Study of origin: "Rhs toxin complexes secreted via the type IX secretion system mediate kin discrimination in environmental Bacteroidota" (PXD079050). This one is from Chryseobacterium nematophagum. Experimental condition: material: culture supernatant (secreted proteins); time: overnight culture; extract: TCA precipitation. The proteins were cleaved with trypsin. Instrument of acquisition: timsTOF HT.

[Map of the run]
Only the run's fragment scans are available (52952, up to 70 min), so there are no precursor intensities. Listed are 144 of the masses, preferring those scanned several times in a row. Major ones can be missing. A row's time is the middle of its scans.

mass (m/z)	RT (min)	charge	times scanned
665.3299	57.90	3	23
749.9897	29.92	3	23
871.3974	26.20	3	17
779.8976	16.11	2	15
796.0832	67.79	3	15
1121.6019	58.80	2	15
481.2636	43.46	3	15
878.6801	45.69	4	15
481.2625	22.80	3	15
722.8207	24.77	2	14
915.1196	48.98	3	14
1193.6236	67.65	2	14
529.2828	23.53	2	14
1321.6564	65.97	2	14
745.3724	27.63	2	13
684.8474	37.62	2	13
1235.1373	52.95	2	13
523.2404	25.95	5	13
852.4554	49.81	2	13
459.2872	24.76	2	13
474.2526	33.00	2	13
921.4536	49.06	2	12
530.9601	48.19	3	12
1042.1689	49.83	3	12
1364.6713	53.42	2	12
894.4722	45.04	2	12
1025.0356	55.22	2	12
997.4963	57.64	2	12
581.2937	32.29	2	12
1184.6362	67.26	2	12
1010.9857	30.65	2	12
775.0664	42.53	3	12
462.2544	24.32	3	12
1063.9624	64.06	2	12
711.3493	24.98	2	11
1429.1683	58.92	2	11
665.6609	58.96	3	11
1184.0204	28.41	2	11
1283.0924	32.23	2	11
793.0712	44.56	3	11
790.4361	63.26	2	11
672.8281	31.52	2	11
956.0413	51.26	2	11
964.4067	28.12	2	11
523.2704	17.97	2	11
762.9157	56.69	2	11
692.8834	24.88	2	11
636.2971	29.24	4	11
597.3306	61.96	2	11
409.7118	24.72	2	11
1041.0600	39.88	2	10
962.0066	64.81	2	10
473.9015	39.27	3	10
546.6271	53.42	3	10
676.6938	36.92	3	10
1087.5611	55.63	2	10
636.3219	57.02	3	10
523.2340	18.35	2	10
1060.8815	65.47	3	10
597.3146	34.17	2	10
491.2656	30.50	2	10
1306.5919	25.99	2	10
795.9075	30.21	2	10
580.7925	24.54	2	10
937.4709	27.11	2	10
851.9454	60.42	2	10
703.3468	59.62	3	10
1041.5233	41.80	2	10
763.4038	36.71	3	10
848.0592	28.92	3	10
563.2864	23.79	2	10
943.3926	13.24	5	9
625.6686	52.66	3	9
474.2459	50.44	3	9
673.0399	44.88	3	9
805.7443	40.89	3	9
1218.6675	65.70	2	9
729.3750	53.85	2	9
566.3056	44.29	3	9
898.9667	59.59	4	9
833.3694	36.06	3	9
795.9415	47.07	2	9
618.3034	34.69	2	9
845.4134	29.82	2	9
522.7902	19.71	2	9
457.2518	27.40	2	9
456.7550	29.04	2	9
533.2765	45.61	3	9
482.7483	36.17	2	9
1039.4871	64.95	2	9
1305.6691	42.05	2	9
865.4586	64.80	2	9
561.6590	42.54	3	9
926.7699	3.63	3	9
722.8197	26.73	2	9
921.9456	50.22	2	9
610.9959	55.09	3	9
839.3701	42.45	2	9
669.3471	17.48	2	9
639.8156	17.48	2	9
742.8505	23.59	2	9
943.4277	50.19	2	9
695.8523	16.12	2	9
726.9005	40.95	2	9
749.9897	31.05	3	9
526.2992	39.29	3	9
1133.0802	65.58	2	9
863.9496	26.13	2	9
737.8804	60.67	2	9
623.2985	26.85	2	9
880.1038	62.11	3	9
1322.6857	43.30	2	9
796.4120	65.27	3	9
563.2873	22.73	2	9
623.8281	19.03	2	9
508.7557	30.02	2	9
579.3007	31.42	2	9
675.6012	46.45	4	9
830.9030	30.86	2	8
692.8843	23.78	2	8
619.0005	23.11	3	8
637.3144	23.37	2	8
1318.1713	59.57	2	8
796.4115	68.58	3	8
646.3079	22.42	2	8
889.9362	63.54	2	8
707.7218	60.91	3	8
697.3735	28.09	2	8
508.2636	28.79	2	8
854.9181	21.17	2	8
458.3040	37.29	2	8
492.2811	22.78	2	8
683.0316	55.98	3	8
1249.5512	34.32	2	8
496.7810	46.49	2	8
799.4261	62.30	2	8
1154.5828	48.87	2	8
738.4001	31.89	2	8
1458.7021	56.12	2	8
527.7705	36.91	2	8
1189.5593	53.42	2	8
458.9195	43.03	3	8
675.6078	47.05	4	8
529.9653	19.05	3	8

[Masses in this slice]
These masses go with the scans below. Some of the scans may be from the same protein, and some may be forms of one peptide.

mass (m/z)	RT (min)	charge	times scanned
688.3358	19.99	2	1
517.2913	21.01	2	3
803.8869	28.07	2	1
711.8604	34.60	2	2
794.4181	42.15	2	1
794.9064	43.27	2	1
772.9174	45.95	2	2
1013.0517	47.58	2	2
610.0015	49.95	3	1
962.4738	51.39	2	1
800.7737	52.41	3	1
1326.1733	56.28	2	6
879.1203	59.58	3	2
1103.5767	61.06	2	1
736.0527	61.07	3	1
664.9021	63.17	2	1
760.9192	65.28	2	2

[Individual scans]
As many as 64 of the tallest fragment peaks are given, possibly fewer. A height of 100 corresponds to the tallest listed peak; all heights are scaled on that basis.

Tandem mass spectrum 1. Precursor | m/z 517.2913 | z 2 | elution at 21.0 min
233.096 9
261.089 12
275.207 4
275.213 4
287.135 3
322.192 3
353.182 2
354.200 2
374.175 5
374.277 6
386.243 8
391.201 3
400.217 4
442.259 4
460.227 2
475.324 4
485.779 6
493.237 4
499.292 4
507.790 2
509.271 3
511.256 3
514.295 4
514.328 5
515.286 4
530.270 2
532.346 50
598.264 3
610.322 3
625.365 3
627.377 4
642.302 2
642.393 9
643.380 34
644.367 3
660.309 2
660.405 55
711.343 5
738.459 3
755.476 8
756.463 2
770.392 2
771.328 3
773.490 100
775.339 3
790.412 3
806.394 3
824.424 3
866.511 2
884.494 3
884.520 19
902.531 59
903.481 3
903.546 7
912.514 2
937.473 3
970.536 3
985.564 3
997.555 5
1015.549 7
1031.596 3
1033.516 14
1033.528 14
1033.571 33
Candidates, best first:
- MELQGTVKK (0.99)
Explained peaks:
y2	275.207
y3	374.277
y4	475.324
y5	532.346
y6	660.405
y7	773.490
y8	902.531
b2	261.089
b3	374.175
b6	660.309
y6-H2O	642.393
y6-NH3	643.380
y6-NH3 2+	322.192
y7-H2O	755.476
y7-NH3	756.463
y8-H2O	884.520
a2	233.096
prec	1033.571
int(QGT)	287.135
int(GTVK)	386.243
int(LQGT)	400.217

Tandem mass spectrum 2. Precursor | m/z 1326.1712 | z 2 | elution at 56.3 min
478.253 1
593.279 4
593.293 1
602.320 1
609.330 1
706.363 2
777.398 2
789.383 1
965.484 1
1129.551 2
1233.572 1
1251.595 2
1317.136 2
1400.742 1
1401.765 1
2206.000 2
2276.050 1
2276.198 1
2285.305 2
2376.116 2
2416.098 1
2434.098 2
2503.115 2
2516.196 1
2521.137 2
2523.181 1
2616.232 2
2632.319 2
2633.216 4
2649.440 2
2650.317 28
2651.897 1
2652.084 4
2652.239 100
Candidates, best first:
- EM(+15.99)VILTQEQYPQPINIEFLSDK (0.60)
Explained peaks:
y5	609.330
y8	965.484
y12	1400.742
y19	2276.198
b5	602.320
b10	1251.595
b10-H2O	1233.572
prec-H2O 2+	1317.136

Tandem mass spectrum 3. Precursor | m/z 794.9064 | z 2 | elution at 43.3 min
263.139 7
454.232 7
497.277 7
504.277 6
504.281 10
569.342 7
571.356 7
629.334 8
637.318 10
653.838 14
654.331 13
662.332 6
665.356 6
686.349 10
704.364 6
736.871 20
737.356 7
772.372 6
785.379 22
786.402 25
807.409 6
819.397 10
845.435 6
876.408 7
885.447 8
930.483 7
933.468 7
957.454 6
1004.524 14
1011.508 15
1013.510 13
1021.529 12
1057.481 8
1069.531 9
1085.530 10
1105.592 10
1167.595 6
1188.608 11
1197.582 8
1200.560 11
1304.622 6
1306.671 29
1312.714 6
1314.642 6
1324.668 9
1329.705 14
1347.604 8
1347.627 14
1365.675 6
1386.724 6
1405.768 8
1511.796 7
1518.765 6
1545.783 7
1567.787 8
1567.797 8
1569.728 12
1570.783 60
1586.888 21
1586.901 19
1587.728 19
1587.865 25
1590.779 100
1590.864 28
Candidates, best first:
- KLFDAQ(+0.98)TFASGFQK (0.75)
Explained peaks:
y8	885.447
y10	1085.530
y11	1200.560
y12	1347.627
b4	504.281
b6	704.364
b12	1314.642
b6-H2O	686.349

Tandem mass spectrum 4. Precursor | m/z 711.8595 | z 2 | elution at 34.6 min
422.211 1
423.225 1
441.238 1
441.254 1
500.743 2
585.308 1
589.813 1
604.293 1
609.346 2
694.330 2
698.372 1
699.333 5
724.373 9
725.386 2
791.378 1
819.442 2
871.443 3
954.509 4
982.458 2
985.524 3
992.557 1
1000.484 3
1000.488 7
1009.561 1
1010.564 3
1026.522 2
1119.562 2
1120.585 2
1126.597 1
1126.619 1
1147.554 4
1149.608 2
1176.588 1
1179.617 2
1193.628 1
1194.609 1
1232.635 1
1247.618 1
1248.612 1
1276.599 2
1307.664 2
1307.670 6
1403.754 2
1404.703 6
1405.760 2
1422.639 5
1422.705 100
Candidates, best first:
- GLRNPADFEFEK (0.99)
Explained peaks:
y3	423.225
y5	699.333
y8	982.458
b4	441.254
b6	609.346
b7	724.373
b8	871.443
b9	1000.484
b9 2+	500.743
b10	1147.554
b11	1276.599
a10	1119.562
prec	1422.705

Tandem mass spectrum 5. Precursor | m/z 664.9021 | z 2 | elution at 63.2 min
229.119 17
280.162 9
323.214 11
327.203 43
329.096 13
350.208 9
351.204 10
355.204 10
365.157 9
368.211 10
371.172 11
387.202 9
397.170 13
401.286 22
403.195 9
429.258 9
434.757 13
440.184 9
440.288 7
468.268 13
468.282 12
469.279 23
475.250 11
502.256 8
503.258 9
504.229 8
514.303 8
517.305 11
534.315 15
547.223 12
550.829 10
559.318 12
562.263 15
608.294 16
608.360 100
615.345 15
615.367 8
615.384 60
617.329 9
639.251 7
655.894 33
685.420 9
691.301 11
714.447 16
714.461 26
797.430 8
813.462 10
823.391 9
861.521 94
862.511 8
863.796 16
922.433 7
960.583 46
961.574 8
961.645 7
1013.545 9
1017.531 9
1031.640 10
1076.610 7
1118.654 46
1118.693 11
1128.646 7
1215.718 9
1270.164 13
Candidates, best first:
- LPSAVFVVDILR (0.99)
Explained peaks:
y3	401.286
y5	615.384
y6	714.447
y7	861.521
y8	960.583
y9	1031.640
y10	1118.654
y11	1215.718
y11 2+	608.360
b5	468.282
b6	615.345
y10-H2O 2+	550.829
b3-H2O	280.162
b4-H2O	351.204
a5	440.288
prec-H2O 2+	655.894
int(DI)	229.119

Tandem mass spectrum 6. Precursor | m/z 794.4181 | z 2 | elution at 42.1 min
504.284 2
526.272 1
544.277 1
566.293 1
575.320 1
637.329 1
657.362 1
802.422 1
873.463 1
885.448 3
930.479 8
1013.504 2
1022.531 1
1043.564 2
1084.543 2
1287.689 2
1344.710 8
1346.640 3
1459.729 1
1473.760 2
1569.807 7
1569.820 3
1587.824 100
Candidates, best first:
- KLFDAQTFASGFQK (0.90)
Explained peaks:
y5	566.293
y6	637.329
y8	885.448
y9	1013.504
y10	1084.543
y12	1346.640
y13	1459.729
b4	504.284
b5	575.320
b9	1022.531
prec	1587.824
Likely also present: IEGPFLGAYIHAGNK, charge 2, m/z 793.92; its peaks: y5 526.272, b5 544.277, b6 657.362, y7 802.422, y8 873.463, y9 930.479, y10 1043.564, y12 1287.689, y13 1344.710

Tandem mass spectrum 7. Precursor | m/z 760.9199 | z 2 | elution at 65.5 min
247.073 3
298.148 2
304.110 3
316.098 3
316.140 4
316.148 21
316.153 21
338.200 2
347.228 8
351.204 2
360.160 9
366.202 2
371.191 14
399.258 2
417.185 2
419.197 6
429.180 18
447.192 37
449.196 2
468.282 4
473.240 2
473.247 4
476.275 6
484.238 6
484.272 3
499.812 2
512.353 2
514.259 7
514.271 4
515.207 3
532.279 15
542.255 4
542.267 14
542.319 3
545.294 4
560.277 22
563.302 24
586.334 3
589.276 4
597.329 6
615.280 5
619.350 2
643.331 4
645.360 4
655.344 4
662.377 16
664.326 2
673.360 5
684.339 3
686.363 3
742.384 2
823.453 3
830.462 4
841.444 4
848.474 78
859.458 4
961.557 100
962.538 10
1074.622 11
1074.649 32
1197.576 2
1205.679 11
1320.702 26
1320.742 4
Candidates, best first:
- SIDMILSVVSESIK (0.99)
Explained peaks:
y3	347.228
y4	476.275
y5	563.302
y6	662.377
y8	848.474
y9	961.557
y10	1074.649
y11	1205.679
y12	1320.702
b3	316.153
b4	447.192
b5	560.277
b6	673.360
b8	859.458
y5-H2O	545.294
y8-H2O	830.462
b4-H2O	429.180
b5-H2O	542.267
b6-H2O	655.344
b7-H2O	742.384
b8-H2O	841.444
a4	419.197
a5	532.279
int(DM)	247.073
int(IDM)	360.160
int(LSVV)	399.258
int(IDMI)	473.247

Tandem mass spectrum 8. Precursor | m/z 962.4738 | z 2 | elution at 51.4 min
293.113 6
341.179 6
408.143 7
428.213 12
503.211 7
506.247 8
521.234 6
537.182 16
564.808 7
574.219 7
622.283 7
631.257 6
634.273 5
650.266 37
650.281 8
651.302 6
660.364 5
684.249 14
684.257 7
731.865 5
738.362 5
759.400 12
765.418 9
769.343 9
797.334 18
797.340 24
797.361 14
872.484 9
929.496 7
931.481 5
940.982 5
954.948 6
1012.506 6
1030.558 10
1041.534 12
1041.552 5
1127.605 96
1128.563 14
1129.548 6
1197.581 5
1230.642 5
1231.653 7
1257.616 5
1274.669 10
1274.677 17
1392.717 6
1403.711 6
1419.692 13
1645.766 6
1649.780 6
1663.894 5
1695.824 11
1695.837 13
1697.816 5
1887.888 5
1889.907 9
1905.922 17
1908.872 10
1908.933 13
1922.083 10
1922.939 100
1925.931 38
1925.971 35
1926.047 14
Candidates, best first:
- IDYEEFPTGLNEDIIR (0.99)
Explained peaks:
y6	759.400
y7	872.484
y8	929.496
y9	1030.558
y10	1127.605
y11	1274.677
y12	1403.711
y14	1695.824
b5	650.266
b6	797.334
b4-H2O	503.211
a6	769.343
int(DYE)	408.143
int(DYEE)	537.182

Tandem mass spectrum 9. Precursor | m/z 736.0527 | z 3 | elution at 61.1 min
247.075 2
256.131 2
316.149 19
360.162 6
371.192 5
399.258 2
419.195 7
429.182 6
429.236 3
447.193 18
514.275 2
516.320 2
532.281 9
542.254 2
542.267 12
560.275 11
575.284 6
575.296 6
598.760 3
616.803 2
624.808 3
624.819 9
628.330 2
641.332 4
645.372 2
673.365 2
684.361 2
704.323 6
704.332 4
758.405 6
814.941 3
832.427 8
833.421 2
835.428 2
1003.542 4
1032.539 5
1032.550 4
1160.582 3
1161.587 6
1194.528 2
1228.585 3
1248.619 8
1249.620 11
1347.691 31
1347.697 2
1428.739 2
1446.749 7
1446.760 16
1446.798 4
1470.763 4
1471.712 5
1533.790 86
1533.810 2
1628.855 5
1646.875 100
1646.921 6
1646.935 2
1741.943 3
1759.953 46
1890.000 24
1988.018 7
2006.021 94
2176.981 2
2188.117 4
Against scan 7, the neutral mass is about 685.31 Da heavier. Shared peaks include that scan's b3, b4, b5 and b6. Moved by the same mass: scan 7's y3 to 1032.539 (y9 here), y4 to 1161.587 (y10 here), y5 to 1248.619 (y11 here), y6 to 1347.691 (y12 here), y8 to 1533.790 (y14 here).
Candidates, best first:
- SIDMILSVVSESIKEGQSQR (0.99)
Explained peaks:
y5	575.284
y6	704.332
y7	832.427
y9	1032.539
y10	1161.587
y11	1248.619
y11 2+	624.808
y12	1347.691
y13	1446.760
y14	1533.790
y15	1646.875
y16	1759.953
y18	2006.021
b3	316.149
b4	447.193
b5	560.275
b6	673.365
y13-H2O	1428.739
y15-H2O	1628.855
y15-H2O 2+	814.941
y16-H2O	1741.943
y18-H2O	1988.018
b4-H2O	429.182
b5-H2O	542.267
a4	419.195
a5	532.281
int(DM)	247.075
int(IDM)	360.162
int(LSVV)	399.258
y11 isotope	1249.620

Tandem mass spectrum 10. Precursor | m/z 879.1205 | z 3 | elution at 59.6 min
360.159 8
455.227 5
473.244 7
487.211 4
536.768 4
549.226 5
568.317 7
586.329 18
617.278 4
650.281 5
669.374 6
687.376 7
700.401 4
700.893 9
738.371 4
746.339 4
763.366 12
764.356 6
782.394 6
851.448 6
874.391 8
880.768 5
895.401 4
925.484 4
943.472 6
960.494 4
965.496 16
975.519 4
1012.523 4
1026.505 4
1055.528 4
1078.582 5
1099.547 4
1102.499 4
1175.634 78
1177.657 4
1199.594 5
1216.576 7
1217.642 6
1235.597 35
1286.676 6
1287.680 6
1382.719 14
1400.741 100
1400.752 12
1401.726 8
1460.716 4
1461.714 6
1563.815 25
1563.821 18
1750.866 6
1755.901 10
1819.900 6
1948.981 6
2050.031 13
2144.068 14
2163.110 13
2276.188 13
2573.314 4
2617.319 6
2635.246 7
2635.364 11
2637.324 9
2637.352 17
Candidates, best first:
- EMVILTQEQYPQPINIEFLSDK (0.99)
Explained peaks:
y6	738.371
y7	851.448
y8	965.496
y9	1078.582
y10	1175.634
y12	1400.741
y13	1563.815
y16	1948.981
y17	2050.031
y18	2163.110
y19	2276.188
b3	360.159
b4	473.244
b5	586.329
b6	687.376
b10	1235.597
b12	1460.716
y11-NH3	1286.676
y12-H2O	1382.719
b4-H2O	455.227
b5-H2O	568.317
b6-H2O	669.374
b9-NH3	1055.528
y11-NH3 isotope	1287.680
b12 isotope	1461.714

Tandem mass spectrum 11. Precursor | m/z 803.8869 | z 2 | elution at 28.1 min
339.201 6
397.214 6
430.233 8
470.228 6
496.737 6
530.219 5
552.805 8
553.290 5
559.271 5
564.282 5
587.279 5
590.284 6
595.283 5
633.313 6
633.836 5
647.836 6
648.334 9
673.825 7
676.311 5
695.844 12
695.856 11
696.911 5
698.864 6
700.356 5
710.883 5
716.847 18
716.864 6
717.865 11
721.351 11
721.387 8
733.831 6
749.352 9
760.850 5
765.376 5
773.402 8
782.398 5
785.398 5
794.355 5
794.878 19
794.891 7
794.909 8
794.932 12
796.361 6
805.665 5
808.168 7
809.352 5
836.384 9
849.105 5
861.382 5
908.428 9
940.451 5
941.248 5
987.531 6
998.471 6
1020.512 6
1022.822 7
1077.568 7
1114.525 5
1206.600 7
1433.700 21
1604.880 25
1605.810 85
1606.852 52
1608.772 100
Candidates, best first:
- SSPEEIKDEVQMSK (0.90)
Explained peaks:
y6	721.351
y7	836.384
y9	1077.568
y10	1206.600
y12 2+	716.847
b5	530.219
b10	1114.525
y10-NH3 2+	595.283
prec-H2O 2+	794.878

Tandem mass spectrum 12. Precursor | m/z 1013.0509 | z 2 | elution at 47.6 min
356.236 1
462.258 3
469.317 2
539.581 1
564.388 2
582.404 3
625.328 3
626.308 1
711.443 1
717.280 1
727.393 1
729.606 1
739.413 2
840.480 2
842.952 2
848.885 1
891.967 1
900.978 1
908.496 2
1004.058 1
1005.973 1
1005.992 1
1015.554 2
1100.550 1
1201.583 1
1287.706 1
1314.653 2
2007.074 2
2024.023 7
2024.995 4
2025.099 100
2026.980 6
Candidates, best first:
- ILNKLEENYGLLYLSDK (0.99)
Explained peaks:
y4	462.258
y5	625.328
y8	908.496
y11	1314.653
y14 2+	842.952
b4	469.317
b5	582.404
b6	711.443
b7	840.480
b11	1287.706
b5-H2O	564.388
b9-NH3	1100.550
prec-H2O 2+	1004.058
prec	2025.099

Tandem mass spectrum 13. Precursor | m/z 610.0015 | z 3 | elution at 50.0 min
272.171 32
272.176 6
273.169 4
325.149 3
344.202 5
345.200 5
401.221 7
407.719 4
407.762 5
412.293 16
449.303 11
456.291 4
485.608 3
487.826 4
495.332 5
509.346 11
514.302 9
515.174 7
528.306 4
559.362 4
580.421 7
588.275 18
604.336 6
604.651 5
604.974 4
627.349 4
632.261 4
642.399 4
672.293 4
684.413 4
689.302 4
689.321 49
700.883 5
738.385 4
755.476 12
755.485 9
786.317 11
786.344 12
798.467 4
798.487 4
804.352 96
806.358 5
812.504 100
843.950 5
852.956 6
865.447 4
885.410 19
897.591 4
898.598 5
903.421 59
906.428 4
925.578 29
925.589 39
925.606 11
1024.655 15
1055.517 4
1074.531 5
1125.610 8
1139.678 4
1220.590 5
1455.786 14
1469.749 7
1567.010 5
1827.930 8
Candidates, best first:
- KLGIPVFGIVDTNSDPR (0.99)
Explained peaks:
y2	272.171
y5	588.275
y6	689.321
y7	804.352
y8	903.421
y11	1220.590
b4	412.293
b5	509.346
b7	755.485
b8	812.504
b9	925.589
b10	1024.655
b11	1139.678
y6-NH3	672.293
y7-H2O	786.344
y8-H2O	885.410
y10-H2O	1055.517
a9	897.591
prec-NH3 3+	604.336
int(PVFG)	401.221
int(PVFGI)	514.302
a9 isotope	898.598

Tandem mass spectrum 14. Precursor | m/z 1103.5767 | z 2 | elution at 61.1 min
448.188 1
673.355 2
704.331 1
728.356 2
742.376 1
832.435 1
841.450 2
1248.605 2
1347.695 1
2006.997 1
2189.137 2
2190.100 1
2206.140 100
Same neutral mass as scan 9, at another charge and at about the same time. The peaks in common include that scan's b6, y6, y7, y11 and y12.
Candidates, best first:
- SIDMILSVVSESIKEGQSQR (0.90)
Explained peaks:
y6	704.331
y7	832.435
y11	1248.605
y12	1347.695
b6	673.355
b7-H2O	742.376
b8-H2O	841.450
prec	2206.140

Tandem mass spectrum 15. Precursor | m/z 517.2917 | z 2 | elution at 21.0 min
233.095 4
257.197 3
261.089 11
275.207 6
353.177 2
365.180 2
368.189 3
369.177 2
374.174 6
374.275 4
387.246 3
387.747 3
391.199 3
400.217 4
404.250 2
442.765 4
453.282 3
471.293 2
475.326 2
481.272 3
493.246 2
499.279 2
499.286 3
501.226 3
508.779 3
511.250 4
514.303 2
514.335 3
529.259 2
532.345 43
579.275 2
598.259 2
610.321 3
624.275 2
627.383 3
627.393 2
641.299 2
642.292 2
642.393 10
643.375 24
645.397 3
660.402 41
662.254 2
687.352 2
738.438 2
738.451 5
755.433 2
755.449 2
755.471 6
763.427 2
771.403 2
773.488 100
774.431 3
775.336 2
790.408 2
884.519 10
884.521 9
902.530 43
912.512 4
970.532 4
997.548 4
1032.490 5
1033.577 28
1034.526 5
Same precursor as scan 1 and at about the same time. Shared peaks include scan 1's b3, y2, y3, y4, y5, y6, y7 and y8.
Candidates, best first:
- MELQGTVKK (0.99)
Explained peaks:
y2	275.207
y3	374.275
y4	475.326
y5	532.345
y6	660.402
y7	773.488
y7 2+	387.246
y8	902.530
b2	261.089
b3	374.174
y2-H2O	257.197
y5-H2O	514.335
y6-H2O	642.393
y6-NH3	643.375
y7-H2O	755.471
y8-H2O	884.521
y8-H2O 2+	442.765
b6-H2O	642.292
a2	233.095
prec-NH3 2+	508.779
int(LQGT)	400.217

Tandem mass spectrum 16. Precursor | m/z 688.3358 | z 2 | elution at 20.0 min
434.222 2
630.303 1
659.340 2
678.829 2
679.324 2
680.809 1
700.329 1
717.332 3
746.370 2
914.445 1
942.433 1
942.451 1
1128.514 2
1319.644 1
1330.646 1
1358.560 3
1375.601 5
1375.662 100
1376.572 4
Candidates, best first:
- GREWTSPQGETK (0.90)
Explained peaks:
y4	434.222
y6	659.340
y7	746.370
b5	630.303
b6	717.332
b8	942.451
b10	1128.514
prec-H2O 2+	679.324
prec	1375.662

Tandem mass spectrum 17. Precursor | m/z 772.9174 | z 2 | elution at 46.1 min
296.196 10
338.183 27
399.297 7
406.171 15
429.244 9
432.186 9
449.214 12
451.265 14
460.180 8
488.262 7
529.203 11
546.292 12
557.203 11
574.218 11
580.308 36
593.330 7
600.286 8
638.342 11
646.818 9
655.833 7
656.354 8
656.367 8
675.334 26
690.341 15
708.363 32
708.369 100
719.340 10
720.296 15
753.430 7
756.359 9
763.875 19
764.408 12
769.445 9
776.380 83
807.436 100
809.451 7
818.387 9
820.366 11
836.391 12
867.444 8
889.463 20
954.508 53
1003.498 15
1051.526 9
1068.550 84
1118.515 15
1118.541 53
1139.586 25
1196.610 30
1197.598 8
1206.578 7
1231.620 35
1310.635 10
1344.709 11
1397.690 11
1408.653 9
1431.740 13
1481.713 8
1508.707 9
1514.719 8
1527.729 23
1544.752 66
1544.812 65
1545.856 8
Candidates, best first:
- ISLLDNITEGENVK (0.99)
Explained peaks:
y5	546.292
y6	675.334
y7	776.380
y8	889.463
y9	1003.498
y10	1118.541
y11	1231.620
y12	1344.709
y13	1431.740
b6	656.367
b7	769.445
b3-H2O	296.196
prec-NH3 2+	764.408
Likely also present: FSNGANFVQELYR, charge 2, m/z 772.88; its peaks: y2 338.183, b4 406.171, y4 580.308, y5 708.369, y6 807.436, y7 954.508, y8 1068.550, y9 1139.586, y10 1196.610, y12 1397.690

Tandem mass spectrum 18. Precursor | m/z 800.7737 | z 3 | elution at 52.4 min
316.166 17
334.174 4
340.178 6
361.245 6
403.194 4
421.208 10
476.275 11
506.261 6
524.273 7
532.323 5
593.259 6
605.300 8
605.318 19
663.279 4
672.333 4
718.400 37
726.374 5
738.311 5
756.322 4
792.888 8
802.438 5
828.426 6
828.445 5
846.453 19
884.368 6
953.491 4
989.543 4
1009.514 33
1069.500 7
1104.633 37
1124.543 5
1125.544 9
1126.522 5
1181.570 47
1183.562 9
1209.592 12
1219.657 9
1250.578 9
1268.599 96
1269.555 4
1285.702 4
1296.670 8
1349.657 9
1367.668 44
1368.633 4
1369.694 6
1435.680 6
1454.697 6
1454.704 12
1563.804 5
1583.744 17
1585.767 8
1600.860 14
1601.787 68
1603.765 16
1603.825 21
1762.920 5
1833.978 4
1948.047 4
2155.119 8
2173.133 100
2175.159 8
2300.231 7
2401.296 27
Candidates, best first:
- VKPELASLDEVDPELLKTFEK (0.90)
Explained peaks:
y4	524.273
y9	1104.633
y10	1219.657
y15	1762.920
y19	2173.133
b12	1296.670
b18 2+	989.543
y4-H2O	506.261
y19-H2O	2155.119

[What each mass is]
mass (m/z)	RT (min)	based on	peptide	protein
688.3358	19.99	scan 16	GREWTSPQGETK	DUF3127 domain-containing protein (A0A3M7LGI1)
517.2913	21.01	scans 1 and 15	MELQGTVKK	DUF3127 domain-containing protein (A0A3M7LGI1)
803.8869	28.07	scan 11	SSPEEIKDEVQMSK	RNA-binding protein (A0A3M7L6K9)
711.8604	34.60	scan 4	GLRNPADFEFEK	coaD
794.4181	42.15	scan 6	KLFDAQTFASGFQK	DUF3127 domain-containing protein (A0A3M7LGI1)
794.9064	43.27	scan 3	KLFDAQ(+0.98)TFASGFQK (uncertain)	DUF3127 domain-containing protein (A0A3M7LGI1), if the peptide is right
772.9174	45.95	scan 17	ISLLDNITEGENVK	DUF3127 domain-containing protein (A0A3M7LGI1)
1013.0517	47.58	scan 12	ILNKLEENYGLLYLSDK	RNA-binding protein (A0A3M7L6K9)
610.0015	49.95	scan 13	KLGIPVFGIVDTNSDPR	rpsB
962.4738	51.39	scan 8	IDYEEFPTGLNEDIIR	sufB
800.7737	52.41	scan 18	VKPELASLDEVDPELLKTFEK	sufB
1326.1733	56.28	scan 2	EM(+15.99)VILTQEQYPQPINIEFLSDK (uncertain)	DUF3127 domain-containing protein (A0A3M7LGI1), if the peptide is right
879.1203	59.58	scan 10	EMVILTQEQYPQPINIEFLSDK	DUF3127 domain-containing protein (A0A3M7LGI1)
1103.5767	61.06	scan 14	SIDMILSVVSESIKEGQSQR	rpsB
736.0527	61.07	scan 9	SIDMILSVVSESIKEGQSQR	rpsB
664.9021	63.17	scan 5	LPSAVFVVDILR	rpsB
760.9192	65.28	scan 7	SIDMILSVVSESIK	rpsB

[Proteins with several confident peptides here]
- Scans 1, 6, 10, 15, 16 and 17: 5 peptides of DUF3127 domain-containing protein (D1632_01910, A0A3M7LGI1). These scans cover residues 1-22, 24-59 and 66-77 of its 125 residues. Scans 2 and 3 may belong here too.
- Scans 5, 7, 9, 13 and 14: 4 peptides of Small ribosomal subunit protein uS2 (rpsB, A0A3M7TK52). These scans cover residues 157-168, 178-194 and 209-228 of its 253 residues.
- Scans 8 and 18: 2 peptides of Fe-S cluster assembly protein SufB (sufB, A0A3M7LDS8). These scans cover residues 26-41 and 93-113 of its 482 residues.
- Scans 11 and 12: 2 peptides of RNA-binding protein (D1632_12145, A0A3M7L6K9). These scans cover residues 218-248 of its 274 residues.